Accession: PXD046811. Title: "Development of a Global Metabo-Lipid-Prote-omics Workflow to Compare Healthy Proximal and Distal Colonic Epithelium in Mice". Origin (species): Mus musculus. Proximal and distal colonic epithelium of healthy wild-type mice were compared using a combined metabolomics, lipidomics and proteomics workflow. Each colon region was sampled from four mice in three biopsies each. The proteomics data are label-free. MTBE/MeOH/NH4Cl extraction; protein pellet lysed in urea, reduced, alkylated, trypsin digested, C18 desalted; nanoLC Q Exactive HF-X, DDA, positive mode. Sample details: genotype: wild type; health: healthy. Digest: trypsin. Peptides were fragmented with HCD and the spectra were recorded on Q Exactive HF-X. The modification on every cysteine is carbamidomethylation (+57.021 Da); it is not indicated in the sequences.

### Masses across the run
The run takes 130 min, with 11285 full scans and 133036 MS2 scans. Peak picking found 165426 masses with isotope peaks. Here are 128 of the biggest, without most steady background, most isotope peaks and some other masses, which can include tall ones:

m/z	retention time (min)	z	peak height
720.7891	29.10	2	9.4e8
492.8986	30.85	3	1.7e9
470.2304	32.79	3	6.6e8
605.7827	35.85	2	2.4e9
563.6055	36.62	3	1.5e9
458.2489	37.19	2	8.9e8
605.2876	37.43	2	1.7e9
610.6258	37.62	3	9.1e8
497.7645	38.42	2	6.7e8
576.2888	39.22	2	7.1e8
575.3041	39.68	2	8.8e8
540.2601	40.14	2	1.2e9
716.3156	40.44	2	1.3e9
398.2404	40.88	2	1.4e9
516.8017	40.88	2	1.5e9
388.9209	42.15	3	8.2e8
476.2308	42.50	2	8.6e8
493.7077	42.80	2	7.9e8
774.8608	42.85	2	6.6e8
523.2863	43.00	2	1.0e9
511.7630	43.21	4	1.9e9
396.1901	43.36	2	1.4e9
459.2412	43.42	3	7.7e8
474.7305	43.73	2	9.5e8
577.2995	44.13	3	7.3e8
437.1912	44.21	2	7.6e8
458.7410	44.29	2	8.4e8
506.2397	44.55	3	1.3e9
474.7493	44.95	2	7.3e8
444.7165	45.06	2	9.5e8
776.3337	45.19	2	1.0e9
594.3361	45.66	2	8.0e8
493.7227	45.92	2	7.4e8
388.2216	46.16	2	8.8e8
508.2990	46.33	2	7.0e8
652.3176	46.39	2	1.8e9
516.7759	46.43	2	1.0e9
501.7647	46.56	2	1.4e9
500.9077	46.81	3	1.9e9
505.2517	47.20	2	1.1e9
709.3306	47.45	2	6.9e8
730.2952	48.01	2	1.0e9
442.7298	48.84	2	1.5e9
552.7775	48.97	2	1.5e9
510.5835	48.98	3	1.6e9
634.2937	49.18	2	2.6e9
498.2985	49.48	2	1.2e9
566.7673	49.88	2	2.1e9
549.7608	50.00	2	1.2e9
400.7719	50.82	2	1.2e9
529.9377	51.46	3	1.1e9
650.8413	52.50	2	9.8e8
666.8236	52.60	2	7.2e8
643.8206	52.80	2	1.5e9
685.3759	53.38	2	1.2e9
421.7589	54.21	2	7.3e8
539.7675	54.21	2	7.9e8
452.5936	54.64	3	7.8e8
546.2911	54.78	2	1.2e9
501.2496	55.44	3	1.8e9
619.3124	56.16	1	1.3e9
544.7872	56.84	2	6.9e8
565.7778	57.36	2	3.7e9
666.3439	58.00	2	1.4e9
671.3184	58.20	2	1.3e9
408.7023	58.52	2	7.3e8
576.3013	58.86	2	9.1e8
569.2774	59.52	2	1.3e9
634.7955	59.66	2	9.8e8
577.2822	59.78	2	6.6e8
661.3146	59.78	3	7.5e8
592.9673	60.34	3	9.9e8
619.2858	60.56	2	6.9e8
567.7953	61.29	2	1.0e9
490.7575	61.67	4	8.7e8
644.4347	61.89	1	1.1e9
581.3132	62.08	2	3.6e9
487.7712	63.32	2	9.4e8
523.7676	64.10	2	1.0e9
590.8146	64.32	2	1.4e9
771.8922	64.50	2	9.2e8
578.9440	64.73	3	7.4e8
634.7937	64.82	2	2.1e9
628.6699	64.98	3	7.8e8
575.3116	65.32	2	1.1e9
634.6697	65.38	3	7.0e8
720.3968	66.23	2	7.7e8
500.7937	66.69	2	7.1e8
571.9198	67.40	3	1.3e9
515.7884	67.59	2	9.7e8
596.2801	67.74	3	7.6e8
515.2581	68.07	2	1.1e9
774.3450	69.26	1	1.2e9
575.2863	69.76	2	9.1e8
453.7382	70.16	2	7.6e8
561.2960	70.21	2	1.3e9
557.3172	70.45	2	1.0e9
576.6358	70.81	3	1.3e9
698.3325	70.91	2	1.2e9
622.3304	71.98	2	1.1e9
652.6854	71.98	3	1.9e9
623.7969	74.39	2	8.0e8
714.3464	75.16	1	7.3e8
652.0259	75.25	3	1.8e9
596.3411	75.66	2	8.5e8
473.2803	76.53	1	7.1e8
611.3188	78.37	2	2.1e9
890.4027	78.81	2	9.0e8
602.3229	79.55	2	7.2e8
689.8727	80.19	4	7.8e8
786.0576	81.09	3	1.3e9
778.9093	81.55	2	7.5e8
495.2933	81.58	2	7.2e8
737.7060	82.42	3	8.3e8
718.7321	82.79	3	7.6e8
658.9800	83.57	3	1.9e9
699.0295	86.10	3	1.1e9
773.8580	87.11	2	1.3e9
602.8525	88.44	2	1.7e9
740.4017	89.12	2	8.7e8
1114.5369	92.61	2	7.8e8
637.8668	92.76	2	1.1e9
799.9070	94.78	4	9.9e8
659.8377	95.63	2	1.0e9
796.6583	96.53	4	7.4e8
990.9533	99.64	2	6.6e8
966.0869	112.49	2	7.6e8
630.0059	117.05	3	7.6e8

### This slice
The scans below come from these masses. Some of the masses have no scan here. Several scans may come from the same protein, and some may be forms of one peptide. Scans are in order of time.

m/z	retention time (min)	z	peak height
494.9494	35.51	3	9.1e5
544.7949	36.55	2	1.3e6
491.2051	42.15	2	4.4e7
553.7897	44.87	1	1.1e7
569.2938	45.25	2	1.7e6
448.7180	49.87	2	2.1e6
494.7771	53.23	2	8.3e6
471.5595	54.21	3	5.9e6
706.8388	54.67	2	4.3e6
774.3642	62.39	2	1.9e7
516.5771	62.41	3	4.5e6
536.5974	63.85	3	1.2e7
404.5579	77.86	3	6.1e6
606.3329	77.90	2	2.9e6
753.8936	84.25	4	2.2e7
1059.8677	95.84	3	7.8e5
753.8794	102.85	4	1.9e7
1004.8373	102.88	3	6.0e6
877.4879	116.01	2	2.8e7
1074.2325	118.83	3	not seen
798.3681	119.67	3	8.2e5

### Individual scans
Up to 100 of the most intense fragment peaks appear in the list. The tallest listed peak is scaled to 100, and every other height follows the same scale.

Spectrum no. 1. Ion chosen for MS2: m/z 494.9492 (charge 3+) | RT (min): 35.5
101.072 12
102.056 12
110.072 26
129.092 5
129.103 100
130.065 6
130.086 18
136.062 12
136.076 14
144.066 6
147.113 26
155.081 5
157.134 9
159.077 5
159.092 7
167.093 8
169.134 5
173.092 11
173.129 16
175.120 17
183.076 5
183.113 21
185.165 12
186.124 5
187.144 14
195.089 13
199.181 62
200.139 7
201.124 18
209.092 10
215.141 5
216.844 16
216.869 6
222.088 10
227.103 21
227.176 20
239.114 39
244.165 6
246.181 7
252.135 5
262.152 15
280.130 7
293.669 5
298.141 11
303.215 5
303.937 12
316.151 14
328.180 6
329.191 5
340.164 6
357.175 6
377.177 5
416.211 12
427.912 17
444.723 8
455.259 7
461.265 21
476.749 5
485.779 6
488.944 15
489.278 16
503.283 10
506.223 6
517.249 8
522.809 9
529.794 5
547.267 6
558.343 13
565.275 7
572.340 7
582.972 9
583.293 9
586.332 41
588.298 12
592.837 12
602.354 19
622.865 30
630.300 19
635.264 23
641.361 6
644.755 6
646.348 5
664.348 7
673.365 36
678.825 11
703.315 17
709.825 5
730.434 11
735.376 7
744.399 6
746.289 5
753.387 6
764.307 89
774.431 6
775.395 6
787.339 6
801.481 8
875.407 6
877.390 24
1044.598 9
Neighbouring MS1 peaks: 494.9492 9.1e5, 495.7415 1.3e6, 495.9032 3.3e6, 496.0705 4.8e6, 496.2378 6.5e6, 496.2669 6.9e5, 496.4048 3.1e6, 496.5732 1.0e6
First choice: THTVGSVAKVEQVK
Certainty: 0.99
Peak annotations: immonium Q = 101.072, immonium E = 102.056, immonium H = 110.072, y1-H2O = 129.103, y1-NH3 = 130.086, y1 = 147.113, b2 = 239.114, y2 = 246.181, b3 = 340.164, int(VEQ) = 357.175, y13(3+) = 461.265, y9-NH3(2+) = 485.779, precursor-H2O(3+) = 488.944, precursor-NH3(3+) = 489.278, y4 = 503.283, y10(2+) = 522.809, b6-H2O = 565.275, y11(2+) = 572.340, b6 = 583.293, y5 = 602.354, y12(2+) = 622.865, b7-H2O = 664.348, y6 = 730.434, b8-H2O = 735.376, b8 = 753.387, y7 = 801.481, y10 = 1044.598

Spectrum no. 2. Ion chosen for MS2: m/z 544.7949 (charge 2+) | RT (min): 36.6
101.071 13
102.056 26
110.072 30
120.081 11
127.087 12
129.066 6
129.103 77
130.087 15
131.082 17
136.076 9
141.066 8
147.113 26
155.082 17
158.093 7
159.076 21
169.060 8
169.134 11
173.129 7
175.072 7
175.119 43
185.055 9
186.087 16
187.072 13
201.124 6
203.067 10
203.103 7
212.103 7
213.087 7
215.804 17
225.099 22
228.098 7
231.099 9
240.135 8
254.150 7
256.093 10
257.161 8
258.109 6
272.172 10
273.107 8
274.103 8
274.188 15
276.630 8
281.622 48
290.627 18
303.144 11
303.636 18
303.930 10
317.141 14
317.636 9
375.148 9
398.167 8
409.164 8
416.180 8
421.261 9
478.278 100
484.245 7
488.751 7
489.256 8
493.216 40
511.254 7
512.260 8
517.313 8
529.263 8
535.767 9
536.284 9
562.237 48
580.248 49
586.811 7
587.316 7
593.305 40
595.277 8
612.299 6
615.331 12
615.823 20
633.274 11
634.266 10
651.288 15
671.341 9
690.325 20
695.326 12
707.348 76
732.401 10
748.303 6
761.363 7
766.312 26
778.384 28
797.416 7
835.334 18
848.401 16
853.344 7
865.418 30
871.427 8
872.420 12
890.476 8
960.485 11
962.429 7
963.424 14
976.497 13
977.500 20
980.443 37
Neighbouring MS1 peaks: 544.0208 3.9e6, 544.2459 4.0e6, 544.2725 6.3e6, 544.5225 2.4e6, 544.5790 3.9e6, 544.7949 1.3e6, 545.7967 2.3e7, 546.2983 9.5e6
First choice: KYIKDYMK
Certainty: 0.90
Peak annotations: y1-H2O = 129.103, y1-NH3 = 130.087, immonium Y = 136.076, y1 = 147.113, precursor-NH3(2+) = 536.284, y6 = 797.416, y7 = 960.485
Probable co-eluting peptide: HSGPNSADSANDGFVR/3 at m/z 544.25, with y1 = 175.119, b2 = 225.099, y2 = 274.188, y4 = 478.278, b5 = 493.216, b6 = 580.248, y5 = 593.305, b7 = 651.288, y6 = 707.348, b8 = 766.312, y7 = 778.384, b9 = 853.344, y8 = 865.418, y9 = 980.443

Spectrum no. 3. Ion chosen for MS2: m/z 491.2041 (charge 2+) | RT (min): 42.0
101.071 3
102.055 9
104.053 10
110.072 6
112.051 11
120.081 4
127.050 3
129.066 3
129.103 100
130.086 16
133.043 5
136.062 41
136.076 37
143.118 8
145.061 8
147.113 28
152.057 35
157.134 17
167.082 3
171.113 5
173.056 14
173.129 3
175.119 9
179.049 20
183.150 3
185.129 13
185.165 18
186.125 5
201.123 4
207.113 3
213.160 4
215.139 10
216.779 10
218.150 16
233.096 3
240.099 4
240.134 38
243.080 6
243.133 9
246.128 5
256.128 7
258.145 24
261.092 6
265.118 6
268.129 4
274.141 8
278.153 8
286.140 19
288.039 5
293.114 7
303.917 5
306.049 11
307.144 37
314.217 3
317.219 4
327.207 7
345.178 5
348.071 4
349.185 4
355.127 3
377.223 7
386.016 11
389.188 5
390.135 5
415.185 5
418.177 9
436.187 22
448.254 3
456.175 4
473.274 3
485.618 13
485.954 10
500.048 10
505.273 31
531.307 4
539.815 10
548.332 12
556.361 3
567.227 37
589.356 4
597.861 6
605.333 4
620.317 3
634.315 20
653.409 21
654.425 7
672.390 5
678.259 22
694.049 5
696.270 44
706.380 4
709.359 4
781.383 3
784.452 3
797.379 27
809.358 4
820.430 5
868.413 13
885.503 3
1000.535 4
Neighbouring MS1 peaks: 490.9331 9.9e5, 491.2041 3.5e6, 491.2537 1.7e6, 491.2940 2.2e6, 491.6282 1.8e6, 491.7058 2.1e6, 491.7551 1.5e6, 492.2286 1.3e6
First choice: DGLEMEKC
Certainty: 0.99
Peak annotations: immonium E = 102.055, immonium M = 104.053, immonium C(cam) = 133.043, a2 = 145.061, b2 = 173.056, y1 = 179.049, a3 = 258.145, b3-H2O = 268.129, b3 = 286.140, y2 = 307.144, int(MEK) = 389.188, int(EME) = 390.135, b4 = 415.185, y3-H2O = 418.177, y3 = 436.187, y4 = 567.227, y5-H2O = 678.259, y5 = 696.270, y6 = 809.358
Probable co-eluting peptide: KGKKPLNTLDVMK/3 at m/z 491.29, with y1 = 147.113, b2 = 186.125, y2 = 278.153, b3 = 314.217, y3 = 377.223, y5 = 605.333, y6 = 706.380, y7 = 820.430

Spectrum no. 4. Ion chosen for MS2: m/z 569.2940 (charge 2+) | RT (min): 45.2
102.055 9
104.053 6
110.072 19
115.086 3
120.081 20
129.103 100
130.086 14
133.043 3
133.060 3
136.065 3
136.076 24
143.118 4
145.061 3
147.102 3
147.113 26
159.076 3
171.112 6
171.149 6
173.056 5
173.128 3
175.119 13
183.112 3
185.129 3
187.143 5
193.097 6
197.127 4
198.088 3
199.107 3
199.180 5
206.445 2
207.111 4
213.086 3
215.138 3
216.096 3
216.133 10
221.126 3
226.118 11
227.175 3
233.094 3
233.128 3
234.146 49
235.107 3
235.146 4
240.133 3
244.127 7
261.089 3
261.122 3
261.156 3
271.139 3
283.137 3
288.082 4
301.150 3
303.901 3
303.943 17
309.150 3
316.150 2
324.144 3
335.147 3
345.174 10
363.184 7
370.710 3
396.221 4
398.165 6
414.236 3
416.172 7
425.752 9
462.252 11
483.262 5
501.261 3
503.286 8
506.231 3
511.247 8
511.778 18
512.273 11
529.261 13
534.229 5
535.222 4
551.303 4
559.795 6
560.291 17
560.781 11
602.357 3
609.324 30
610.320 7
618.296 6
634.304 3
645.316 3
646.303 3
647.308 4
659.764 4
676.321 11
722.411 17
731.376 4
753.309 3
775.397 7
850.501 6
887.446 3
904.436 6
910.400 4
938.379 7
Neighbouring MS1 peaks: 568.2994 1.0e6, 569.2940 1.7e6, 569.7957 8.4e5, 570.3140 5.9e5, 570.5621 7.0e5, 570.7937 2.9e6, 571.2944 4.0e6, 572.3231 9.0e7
First choice: DGDKIFVESK
Certainty: 0.99
Peak annotations: immonium E = 102.055, immonium F = 120.081, y1-H2O = 129.103, y1-NH3 = 130.086, a2 = 145.061, y1 = 147.113, b2 = 173.056, y2-H2O = 216.133, y2 = 234.146, int(DK) = 244.127, b3 = 288.082, int(GDK) = 301.150, int(VES) = 316.150, y3-H2O = 345.174, y3 = 363.184, b4-H2O = 398.165, int(GDKI) = 414.236, b4 = 416.172, y7(2+) = 425.752, y4 = 462.252, y8(2+) = 483.262, a5 = 501.261, b5-H2O = 511.247, y9(2+) = 511.778, b5 = 529.261, precursor-H2O(2+) = 560.291, precursor-NH3(2+) = 560.781, y5 = 609.324, b6 = 676.321, y6 = 722.411, b7 = 775.397, y7 = 850.501, b8 = 904.436

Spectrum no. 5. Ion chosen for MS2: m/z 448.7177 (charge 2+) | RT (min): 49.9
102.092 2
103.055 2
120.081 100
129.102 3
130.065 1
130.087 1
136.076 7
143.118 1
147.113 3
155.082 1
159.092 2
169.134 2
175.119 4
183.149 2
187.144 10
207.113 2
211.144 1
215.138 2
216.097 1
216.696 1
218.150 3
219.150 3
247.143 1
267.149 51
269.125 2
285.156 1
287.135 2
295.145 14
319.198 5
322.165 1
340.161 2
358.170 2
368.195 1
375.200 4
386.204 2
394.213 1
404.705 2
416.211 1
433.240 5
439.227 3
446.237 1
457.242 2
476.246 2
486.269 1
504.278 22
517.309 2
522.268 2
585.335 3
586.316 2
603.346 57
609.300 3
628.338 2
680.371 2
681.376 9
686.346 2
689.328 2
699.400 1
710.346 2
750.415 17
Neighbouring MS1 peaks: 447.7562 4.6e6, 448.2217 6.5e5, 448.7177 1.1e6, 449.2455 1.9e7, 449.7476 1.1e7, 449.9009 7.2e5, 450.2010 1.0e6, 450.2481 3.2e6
First choice: SFNATAER picked at isotope +1
Certainty: 0.35
Runners-up: WTYGVDR [0.25]
Different peptides fit this precursor.
Peak annotations for the first candidate: immonium F = 120.081, y1 = 175.119, a2 = 207.113, y2-NH3 = 287.135, y6-H2O(2+) = 322.165, y3-NH3 = 358.170, y3 = 375.200, y7(2+) = 404.705, y4 = 476.246

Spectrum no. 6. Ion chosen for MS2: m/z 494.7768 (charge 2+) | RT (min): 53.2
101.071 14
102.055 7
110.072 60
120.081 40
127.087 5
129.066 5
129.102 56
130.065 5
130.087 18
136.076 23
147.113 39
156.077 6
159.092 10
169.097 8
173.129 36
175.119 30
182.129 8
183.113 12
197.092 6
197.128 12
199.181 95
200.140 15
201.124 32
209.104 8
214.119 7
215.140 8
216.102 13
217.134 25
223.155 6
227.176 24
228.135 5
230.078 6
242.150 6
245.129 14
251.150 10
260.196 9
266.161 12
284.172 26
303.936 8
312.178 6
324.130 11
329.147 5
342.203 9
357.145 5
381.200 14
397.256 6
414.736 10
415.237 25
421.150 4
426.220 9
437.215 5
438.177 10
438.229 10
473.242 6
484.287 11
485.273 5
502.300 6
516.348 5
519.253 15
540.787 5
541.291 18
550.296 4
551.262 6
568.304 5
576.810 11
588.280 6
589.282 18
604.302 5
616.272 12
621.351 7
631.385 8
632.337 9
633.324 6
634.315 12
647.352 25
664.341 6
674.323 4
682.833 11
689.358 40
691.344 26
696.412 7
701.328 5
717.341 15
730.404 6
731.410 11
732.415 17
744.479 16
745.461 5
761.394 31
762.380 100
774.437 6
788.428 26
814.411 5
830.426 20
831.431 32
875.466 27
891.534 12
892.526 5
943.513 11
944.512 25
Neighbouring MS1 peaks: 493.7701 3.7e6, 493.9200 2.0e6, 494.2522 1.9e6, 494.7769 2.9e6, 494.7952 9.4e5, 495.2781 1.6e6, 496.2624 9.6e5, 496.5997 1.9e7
First choice: LLDYSLHK
Certainty: 0.99
Peak annotations: immonium H = 110.072, y1-H2O = 129.102, y1-NH3 = 130.087, immonium Y = 136.076, y1 = 147.113, a2 = 199.181, b2 = 227.176, y2-H2O = 266.161, y2 = 284.172, b3 = 342.203, y3 = 397.256, y4 = 484.287, y5 = 647.352, y6 = 762.380, y7 = 875.466

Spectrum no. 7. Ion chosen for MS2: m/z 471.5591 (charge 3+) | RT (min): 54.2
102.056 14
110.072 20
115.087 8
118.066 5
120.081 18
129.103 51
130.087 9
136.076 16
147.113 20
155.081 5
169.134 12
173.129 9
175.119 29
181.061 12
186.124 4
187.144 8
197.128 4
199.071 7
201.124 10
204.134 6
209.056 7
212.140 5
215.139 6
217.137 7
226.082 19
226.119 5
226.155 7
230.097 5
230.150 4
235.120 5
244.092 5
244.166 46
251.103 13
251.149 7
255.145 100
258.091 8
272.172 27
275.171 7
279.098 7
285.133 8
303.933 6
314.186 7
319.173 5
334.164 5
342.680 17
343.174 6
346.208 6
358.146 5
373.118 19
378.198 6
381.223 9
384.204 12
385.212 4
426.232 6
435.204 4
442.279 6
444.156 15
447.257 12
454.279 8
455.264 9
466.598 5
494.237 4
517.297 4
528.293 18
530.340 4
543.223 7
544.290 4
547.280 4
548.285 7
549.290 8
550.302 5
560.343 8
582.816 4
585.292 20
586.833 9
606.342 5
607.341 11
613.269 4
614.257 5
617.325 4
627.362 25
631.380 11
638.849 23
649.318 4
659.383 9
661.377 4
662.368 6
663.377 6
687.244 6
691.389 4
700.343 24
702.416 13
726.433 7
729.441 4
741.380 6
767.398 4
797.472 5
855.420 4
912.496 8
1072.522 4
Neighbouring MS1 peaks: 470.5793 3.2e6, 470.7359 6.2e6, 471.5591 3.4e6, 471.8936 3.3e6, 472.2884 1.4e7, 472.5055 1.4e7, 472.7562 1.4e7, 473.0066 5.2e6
First choice: ENPCDAVVFHPK
Certainty: 0.99
Peak annotations: a1 = 102.056, immonium H = 110.072, immonium F = 120.081, y1-H2O = 129.103, y1-NH3 = 130.087, y1 = 147.113, b2-H2O = 226.082, y2-H2O = 226.155, b2 = 244.092, y2 = 244.166, y5(2+) = 314.186, int(PCD) = 373.118, y3 = 381.223, int(VFH) = 384.204, int(PCDA) = 444.156, y4 = 528.293, int(PCDAV) = 543.223, y10(2+) = 585.292, y5 = 627.362, b6 = 687.244, y6 = 726.433, y7 = 797.472, y8 = 912.496, y9 = 1072.522

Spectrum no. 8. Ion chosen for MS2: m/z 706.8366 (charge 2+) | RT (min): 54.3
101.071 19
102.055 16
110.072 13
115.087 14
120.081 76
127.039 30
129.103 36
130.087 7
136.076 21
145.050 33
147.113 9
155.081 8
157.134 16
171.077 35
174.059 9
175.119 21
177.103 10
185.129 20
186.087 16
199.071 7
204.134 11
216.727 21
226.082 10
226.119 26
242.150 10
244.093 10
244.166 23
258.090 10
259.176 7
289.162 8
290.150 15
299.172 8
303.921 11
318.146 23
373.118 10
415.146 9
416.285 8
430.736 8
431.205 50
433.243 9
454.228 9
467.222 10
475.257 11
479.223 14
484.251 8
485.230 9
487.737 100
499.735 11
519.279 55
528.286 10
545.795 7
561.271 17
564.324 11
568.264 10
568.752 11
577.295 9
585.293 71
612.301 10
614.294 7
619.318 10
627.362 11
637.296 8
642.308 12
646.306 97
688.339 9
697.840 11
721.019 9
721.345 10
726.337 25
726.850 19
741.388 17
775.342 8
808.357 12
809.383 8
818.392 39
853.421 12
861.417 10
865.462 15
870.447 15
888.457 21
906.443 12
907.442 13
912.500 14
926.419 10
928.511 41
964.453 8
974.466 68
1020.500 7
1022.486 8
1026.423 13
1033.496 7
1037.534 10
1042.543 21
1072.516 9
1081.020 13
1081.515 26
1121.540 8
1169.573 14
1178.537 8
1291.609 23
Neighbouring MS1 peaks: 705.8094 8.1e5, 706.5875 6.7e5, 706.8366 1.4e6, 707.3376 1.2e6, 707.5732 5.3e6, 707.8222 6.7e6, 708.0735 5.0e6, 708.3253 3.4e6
The same neutral mass as scan 7, in a different charge state and at about the same time. Shared peaks include scan 7's b2, y1, y2, y4, y5, y8, y9 and y10(2+).
First choice: ENPCDAVVFHPK
Certainty: 0.99
Peak annotations: a1 = 102.055, immonium H = 110.072, immonium F = 120.081, y1-H2O = 129.103, y1-NH3 = 130.087, y1 = 147.113, b2-H2O = 226.082, b2 = 244.093, y2 = 244.166, y4 = 528.286, y10(2+) = 585.293, y5 = 627.362, y11(2+) = 642.308, precursor-H2O(2+) = 697.840, y8 = 912.500, y9 = 1072.516, y10 = 1169.573

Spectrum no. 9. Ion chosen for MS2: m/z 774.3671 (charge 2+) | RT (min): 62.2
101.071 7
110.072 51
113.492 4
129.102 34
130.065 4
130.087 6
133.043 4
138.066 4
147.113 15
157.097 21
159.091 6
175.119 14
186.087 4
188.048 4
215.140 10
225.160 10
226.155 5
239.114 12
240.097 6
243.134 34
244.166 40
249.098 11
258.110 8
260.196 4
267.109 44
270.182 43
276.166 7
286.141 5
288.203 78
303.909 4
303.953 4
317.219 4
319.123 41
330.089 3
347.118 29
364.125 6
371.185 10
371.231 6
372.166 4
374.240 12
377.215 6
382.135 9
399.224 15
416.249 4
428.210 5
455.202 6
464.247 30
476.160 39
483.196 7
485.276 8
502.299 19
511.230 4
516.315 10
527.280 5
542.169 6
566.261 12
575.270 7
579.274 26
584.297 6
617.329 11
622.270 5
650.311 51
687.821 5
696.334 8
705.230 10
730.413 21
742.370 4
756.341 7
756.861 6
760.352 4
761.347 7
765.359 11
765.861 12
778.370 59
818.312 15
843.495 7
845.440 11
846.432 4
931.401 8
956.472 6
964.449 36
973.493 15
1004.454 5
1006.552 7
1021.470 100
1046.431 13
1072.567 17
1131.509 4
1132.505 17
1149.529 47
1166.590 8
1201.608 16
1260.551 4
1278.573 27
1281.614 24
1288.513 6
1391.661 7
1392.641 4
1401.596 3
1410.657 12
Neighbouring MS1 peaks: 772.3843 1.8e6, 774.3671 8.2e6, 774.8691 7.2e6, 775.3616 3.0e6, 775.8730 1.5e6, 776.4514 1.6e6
First choice: HEDCYILDQGGLK
Certainty: 0.90
Peak annotations: immonium Q = 101.071, immonium H = 110.072, y1-H2O = 129.102, y1-NH3 = 130.087, immonium C(cam) = 133.043, y1 = 147.113, a2 = 239.114, b2-H2O = 249.098, y2 = 260.196, b2 = 267.109, y3 = 317.219, b3-H2O = 364.125, y4 = 374.240, b3 = 382.135, y5-NH3 = 485.276, y5 = 502.299, b4 = 542.169, y6 = 617.329, b5 = 705.230, y7 = 730.413, precursor-H2O(2+) = 765.359, precursor-H2O(2+) iso1 = 765.861, b6 = 818.312, y8 = 843.495, b7 = 931.401, y9 = 1006.552, b8 = 1046.431, y10 = 1166.590, y11 = 1281.614, b11 = 1288.513, y12-H2O = 1392.641, b12 = 1401.596, y12 = 1410.657

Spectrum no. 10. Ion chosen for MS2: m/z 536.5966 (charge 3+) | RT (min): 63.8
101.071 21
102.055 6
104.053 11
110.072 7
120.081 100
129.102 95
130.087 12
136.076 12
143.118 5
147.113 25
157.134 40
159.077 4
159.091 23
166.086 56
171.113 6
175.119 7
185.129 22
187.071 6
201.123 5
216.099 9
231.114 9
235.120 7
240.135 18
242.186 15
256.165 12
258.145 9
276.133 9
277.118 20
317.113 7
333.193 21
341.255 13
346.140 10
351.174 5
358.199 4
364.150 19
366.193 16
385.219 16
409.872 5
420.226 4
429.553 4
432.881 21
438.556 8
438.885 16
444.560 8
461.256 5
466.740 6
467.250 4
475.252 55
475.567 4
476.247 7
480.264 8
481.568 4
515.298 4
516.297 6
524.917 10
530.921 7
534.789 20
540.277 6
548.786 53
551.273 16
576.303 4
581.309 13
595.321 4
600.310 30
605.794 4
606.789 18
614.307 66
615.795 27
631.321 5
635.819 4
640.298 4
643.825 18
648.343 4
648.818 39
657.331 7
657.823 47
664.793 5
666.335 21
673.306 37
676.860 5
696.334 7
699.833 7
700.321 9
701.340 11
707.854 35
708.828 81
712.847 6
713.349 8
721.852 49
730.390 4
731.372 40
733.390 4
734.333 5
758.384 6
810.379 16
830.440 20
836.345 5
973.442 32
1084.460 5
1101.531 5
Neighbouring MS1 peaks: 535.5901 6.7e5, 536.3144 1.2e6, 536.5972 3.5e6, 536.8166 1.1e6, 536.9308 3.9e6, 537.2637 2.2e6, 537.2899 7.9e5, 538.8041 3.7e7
First choice: RLDSSRPHFMSQF
Certainty: 0.99
Peak annotations: immonium Q = 101.071, immonium M = 104.053, immonium H = 110.072, immonium F = 120.081, y1 = 166.086, y2-H2O = 276.133, y2-NH3 = 277.118, b6(2+) = 358.199, y3-NH3 = 364.150, b3 = 385.219, b8-NH3(2+) = 466.740, b8(2+) = 475.252, precursor-NH3(3+) = 530.921, b9-NH3(2+) = 540.277, b9(2+) = 548.786, b10-NH3(2+) = 605.794, b10(2+) = 614.307, b11-H2O(2+) = 648.818, b11(2+) = 657.823, b12-H2O(2+) = 712.847, b12-H2O(2+) iso1 = 713.349, b12(2+) = 721.852

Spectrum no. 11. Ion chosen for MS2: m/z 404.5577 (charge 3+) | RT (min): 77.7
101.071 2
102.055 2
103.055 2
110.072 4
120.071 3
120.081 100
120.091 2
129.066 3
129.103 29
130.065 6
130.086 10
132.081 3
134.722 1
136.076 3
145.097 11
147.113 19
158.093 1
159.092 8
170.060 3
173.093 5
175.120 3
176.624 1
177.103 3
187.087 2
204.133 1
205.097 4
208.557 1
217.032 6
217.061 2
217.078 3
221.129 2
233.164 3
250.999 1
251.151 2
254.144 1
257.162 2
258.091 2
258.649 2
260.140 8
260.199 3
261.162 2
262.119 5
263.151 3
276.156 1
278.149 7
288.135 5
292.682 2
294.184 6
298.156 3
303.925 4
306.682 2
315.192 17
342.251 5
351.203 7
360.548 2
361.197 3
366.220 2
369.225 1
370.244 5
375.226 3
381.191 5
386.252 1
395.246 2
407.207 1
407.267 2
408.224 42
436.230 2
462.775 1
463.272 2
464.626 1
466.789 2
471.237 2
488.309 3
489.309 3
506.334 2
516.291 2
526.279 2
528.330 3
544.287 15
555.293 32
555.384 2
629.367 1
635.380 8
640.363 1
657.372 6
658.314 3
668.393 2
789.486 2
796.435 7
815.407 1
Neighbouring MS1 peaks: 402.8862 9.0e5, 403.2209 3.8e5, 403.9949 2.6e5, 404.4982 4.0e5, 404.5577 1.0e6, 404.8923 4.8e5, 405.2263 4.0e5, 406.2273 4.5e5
First choice: TWKGAIFGGFK
Certainty: 0.99
Peak annotations: int(GA-CO) = 101.071, immonium F = 120.081, int(GA) = 129.066, y1-H2O = 129.103, y1-NH3 = 130.086, y1 = 147.113, immonium W = 159.092, int(FG-CO) = 177.103, int(FG) = 205.097, int(IF-CO) = 233.164, int(KGA) = 257.162, a2 = 260.140, int(IF) = 261.162, int(FGG) = 262.119, y5(2+) = 278.149, b2 = 288.135, y2 = 294.184, y3 = 351.203, int(KGAI) = 370.244, y4 = 408.224, y9(2+) = 462.775, a5 = 516.291, b5-H2O = 526.279, b5 = 544.287, y5 = 555.293, b6 = 657.372, y8 = 796.435

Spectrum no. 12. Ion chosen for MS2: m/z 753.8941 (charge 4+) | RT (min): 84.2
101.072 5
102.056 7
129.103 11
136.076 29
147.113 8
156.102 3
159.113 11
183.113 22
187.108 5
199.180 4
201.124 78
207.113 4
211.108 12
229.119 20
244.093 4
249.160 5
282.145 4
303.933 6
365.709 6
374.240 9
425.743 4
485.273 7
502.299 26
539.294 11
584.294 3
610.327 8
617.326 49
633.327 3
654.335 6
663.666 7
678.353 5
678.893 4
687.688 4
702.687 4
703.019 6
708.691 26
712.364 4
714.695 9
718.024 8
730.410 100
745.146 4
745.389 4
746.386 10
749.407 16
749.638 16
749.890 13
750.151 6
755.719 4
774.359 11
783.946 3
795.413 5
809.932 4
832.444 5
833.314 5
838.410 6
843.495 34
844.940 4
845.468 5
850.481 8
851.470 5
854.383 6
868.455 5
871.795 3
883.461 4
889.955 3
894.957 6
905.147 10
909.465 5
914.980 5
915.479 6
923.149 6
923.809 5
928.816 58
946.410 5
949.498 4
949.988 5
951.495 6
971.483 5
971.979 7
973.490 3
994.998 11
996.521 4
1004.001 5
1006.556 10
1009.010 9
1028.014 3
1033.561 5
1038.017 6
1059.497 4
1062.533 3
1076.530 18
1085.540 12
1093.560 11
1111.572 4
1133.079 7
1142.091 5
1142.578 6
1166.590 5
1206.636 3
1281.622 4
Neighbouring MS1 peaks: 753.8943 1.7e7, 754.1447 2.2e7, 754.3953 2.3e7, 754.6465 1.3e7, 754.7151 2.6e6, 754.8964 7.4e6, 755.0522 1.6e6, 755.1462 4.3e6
Compared with scan 9, the neutral mass is about 1464.83 Da heavier. The peaks in common include that scan's y4, y5, y6, y7, y8, y9, y10 and y11.
First choice: EVATRPLTQDLLKHEDCYILDQGGLK
Certainty: 0.99
Peak annotations: immonium Q = 101.072, a1 = 102.056, y1-H2O = 129.103, immonium Y = 136.076, y1 = 147.113, y3(2+) = 159.113, a2 = 201.124, b2-H2O = 211.108, b2 = 229.119, int(QD) = 244.093, b3-H2O = 282.145, y7(2+) = 365.709, y4 = 374.240, b8-H2O(2+) = 425.743, y5-NH3 = 485.273, y5 = 502.299, b5-H2O = 539.294, y6 = 617.326, y7 = 730.410, precursor-NH3(4+) = 749.638, precursor-NH3(4+) iso1 = 749.890, y13(2+) = 774.359, y14(2+) = 838.410, y8 = 843.495, b8-H2O = 850.481, b8-NH3 = 851.470, y15(2+) = 894.957, y23(3+) = 905.147, b16-H2O(2+) = 914.980, b16-NH3(2+) = 915.479, y24(3+) = 928.816, y16(2+) = 951.495, b17-H2O(2+) = 994.998, b17(2+) = 1004.001, y9 = 1006.556, y17(2+) = 1009.010, b18-H2O(2+) = 1076.530, b18(2+) = 1085.540, b10-H2O = 1093.560, b10 = 1111.572, b19-H2O(2+) = 1133.079, y10 = 1166.590, b11-H2O = 1206.636, y11 = 1281.622

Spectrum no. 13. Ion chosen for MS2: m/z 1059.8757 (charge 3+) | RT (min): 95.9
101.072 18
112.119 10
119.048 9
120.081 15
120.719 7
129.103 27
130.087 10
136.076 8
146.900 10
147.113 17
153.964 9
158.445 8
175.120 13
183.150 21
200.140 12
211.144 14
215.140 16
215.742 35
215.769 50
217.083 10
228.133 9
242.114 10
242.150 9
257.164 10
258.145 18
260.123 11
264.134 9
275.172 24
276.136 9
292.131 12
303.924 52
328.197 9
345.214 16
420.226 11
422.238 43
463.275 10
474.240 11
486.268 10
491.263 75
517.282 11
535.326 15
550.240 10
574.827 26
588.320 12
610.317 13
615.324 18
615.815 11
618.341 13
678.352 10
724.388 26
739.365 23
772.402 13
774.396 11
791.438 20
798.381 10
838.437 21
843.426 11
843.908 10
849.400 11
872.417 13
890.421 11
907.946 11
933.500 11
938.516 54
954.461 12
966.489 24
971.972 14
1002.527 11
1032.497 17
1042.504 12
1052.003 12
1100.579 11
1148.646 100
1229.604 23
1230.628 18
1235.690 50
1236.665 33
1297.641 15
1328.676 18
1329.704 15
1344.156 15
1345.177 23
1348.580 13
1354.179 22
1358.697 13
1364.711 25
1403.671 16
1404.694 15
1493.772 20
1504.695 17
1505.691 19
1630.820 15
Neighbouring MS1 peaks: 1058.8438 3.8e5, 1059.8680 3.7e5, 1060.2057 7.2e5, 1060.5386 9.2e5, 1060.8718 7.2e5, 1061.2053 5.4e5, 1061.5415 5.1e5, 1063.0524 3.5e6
First choice: AKQYPPSTQVEVQNDGAESPIFQQLFQK
Certainty: 0.90
Peak annotations: immonium Q = 101.072, immonium F = 120.081, y1-H2O = 129.103, y1-NH3 = 130.087, immonium Y = 136.076, y1 = 147.113, int(PI-CO) = 183.150, b2 = 200.140, int(PI) = 211.144, int(ES) = 217.083, int(QV) = 228.133, int(QL) = 242.150, y2-NH3 = 258.145, int(QY-CO) = 264.134, y2 = 275.172, int(FQ) = 276.136, int(QY) = 292.131, b3 = 328.197, int(KQY) = 420.226, y3 = 422.238, b4-NH3 = 474.240, b4 = 491.263, y4 = 535.326, y9(2+) = 574.827, b5 = 588.320, int(PPSTQV) = 610.317, y10(2+) = 618.341, b7 = 772.402, y6 = 791.438, b15(2+) = 843.426, y7 = 938.516, y17-NH3(2+) = 966.489, b18(2+) = 971.972, b10 = 1100.579, y9 = 1148.646, b11 = 1229.604, y10 = 1235.690, b12 = 1328.676, y24(2+) = 1344.156, y11 = 1364.711

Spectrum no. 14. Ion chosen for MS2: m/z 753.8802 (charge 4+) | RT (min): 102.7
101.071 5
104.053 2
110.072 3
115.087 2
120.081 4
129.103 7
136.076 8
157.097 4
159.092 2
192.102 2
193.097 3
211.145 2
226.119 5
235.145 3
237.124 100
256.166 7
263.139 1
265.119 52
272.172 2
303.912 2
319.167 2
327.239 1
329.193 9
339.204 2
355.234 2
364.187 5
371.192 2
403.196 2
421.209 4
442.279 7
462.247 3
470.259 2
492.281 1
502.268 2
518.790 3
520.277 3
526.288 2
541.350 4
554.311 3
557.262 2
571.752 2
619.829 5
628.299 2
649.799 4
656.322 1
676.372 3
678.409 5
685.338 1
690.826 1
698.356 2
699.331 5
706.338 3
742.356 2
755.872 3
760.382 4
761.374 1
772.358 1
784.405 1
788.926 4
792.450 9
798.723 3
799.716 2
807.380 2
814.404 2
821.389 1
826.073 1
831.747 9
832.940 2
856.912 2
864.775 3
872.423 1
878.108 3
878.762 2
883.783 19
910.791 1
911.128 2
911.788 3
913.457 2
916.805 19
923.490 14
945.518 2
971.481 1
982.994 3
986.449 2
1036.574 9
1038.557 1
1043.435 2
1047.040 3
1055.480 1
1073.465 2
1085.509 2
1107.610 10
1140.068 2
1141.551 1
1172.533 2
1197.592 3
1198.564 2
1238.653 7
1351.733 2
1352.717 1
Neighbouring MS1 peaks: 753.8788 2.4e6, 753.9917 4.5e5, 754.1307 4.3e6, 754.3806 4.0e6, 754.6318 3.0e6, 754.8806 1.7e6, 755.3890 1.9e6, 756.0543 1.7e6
First choice: TYVGVVDGEKEGDSPQLMAIMNHVLGPR
Certainty: 0.99
Peak annotations: immonium Q = 101.071, immonium M = 104.053, immonium H = 110.072, int(VG-CO) = 129.103, immonium Y = 136.076, int(VG) = 157.097, int(PQ) = 226.119, int(YV-CO) = 235.145, a2 = 237.124, int(VGV) = 256.166, int(YV) = 263.139, b2 = 265.119, y2 = 272.172, y3 = 329.193, int(PQL) = 339.204, int(VGVV) = 355.234, b3 = 364.187, int(GVVD) = 371.192, b4-H2O = 403.196, b4 = 421.209, y4 = 442.279, y8(2+) = 462.247, a5 = 492.281, b5-H2O = 502.268, y9(2+) = 518.790, b5 = 520.277, y14(3+) = 526.288, y5 = 541.350, y10(2+) = 554.311, y11(2+) = 619.829, y12(2+) = 676.372, y6 = 678.409, y19(3+) = 698.356, y21(3+) = 760.382, y14(2+) = 788.926, y7 = 792.450, y22(3+) = 798.723, y23(3+) = 831.747, y24(3+) = 864.775, y25(3+) = 883.783, y26(3+) = 916.805, y8 = 923.490, y18(2+) = 982.994, y9 = 1036.574, y19(2+) = 1047.040, y10 = 1107.610, y21(2+) = 1140.068, y22(2+) = 1197.592, y11 = 1238.653, y12 = 1351.733

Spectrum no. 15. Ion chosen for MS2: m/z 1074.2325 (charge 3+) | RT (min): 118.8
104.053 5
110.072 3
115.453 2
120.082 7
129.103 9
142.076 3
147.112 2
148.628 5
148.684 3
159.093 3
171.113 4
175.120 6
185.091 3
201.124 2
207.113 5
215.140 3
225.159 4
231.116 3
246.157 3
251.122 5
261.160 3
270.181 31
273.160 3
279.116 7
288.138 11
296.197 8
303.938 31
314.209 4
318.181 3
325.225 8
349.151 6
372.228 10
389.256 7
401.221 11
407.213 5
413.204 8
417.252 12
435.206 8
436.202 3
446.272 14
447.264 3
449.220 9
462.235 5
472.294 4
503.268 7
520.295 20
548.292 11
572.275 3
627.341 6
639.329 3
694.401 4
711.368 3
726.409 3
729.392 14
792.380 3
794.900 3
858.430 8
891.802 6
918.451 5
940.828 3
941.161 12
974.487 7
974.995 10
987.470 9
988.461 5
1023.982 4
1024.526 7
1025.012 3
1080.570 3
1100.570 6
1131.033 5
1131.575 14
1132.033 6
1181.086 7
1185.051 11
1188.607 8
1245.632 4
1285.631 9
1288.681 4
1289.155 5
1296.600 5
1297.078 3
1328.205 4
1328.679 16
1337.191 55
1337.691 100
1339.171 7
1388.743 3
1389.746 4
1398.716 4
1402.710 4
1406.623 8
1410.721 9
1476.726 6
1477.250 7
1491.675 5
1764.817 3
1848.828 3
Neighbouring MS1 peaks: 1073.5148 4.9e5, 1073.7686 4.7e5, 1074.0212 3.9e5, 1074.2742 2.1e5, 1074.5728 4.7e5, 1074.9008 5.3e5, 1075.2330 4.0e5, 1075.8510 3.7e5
First choice: LGVMFPSLDTLVLANNHLNAIEEPADSLAR
Certainty: 0.99
Peak annotations: immonium M = 104.053, immonium H = 110.072, immonium F = 120.082, b2 = 171.113, y1 = 175.120, y2 = 246.157, b3 = 270.181, int(GVM) = 288.138, int(TLV-H2O) = 296.197, int(TLV) = 314.209, b4 = 401.221, int(PSLD) = 413.204, int(GVMF) = 435.206, y4 = 446.272, a5 = 520.295, b5 = 548.292, b6-H2O = 627.341, y7-H2O = 711.368, y7 = 729.392, y8 = 858.430, y18(2+) = 974.487, y18(2+) iso1 = 974.995, y9 = 987.470, y20(2+) = 1080.570, y10 = 1100.570, y22(2+) = 1188.607, y12 = 1285.631, y24(2+) = 1288.681, y25-H2O(2+) = 1328.205, y25-NH3(2+) = 1328.679, y25(2+) = 1337.191, y25(2+) iso1 = 1337.691, y13 = 1398.716, y26(2+) = 1410.721

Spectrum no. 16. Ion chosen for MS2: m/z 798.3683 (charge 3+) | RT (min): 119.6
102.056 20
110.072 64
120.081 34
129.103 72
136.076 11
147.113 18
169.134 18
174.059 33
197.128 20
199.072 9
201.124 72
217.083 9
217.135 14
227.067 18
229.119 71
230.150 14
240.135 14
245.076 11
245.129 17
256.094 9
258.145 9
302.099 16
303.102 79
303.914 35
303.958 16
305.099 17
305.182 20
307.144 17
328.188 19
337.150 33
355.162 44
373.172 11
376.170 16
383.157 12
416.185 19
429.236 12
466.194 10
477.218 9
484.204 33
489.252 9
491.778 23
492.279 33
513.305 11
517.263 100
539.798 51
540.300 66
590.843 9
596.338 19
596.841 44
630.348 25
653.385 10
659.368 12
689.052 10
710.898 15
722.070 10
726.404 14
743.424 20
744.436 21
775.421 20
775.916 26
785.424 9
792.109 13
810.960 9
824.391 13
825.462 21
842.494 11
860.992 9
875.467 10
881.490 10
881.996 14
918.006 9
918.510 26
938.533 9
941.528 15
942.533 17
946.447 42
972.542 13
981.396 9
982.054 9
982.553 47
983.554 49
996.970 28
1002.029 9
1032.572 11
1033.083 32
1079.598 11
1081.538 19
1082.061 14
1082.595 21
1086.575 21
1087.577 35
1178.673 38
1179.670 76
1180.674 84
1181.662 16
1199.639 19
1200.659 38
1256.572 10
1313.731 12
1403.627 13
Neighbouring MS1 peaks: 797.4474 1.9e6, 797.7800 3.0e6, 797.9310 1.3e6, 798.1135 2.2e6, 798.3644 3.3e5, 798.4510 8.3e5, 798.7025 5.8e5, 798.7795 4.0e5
First choice: EDGVTPFMIFFKDGLEMEKC
Certainty: 0.90
Peak annotations: a1 = 102.056, immonium F = 120.081, a2 = 217.083, b2-H2O = 227.067, b2 = 245.076, b3 = 302.099, y2 = 307.144, b4-H2O = 383.157, b5-H2O = 484.204, y13(2+) = 824.391, y15(2+) = 946.447, y8 = 981.396, y16(2+) = 996.970, y10 = 1256.572, y11 = 1403.627

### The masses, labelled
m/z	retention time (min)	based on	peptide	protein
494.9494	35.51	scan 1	THTVGSVAKVEQVK	Vil1
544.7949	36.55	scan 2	KYIKDYMK	Tpt1
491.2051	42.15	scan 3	DGLEMEKC	Tpt1
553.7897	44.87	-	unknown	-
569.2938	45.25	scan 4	DGDKIFVESK	Tbcel
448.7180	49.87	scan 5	SFNATAER picked at isotope +1 (only a guess)	Ncam2, if the peptide is right
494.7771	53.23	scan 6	LLDYSLHK	Cnpy3
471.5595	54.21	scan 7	ENPCDAVVFHPK	Hmbs
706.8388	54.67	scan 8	ENPCDAVVFHPK	Hmbs
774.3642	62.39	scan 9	HEDCYILDQGGLK	Vil1
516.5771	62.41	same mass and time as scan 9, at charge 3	HEDCYILDQGGLK	Vil1
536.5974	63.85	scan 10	RLDSSRPHFMSQF	Metap1
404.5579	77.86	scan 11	TWKGAIFGGFK	Adh1
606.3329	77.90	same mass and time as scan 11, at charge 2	TWKGAIFGGFK	Adh1
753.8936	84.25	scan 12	EVATRPLTQDLLKHEDCYILDQGGLK	Vil1
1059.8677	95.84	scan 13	AKQYPPSTQVEVQNDGAESPIFQQLFQK	Vil1
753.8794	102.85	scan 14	TYVGVVDGEKEGDSPQLMAIMNHVLGPR	Vil1
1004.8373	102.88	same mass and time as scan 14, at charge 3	TYVGVVDGEKEGDSPQLMAIMNHVLGPR	Vil1
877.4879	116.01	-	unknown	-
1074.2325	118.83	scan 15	LGVMFPSLDTLVLANNHLNAIEEPADSLAR	Tbcel
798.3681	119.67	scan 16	EDGVTPFMIFFKDGLEMEKC	Tpt1

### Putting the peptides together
- Scans 1, 9, 12, 13 and 14: 5 peptides of Villin-1 (Vil1, Q62468). These scans cover residues 206-233, 269-294, 321-348 and 361-374 of its 827 residues.
- Scans 2, 3 and 16: 3 peptides of Translationally-controlled tumor protein (Tpt1, P63028). These scans cover residues 90-97 and 153-172 of its 172 residues.
- Scans 4 and 15: 2 peptides of Tubulin-specific chaperone cofactor E-like protein (Tbcel, Q8C5W3). These scans cover residues 195-224 and 413-422 of its 424 residues.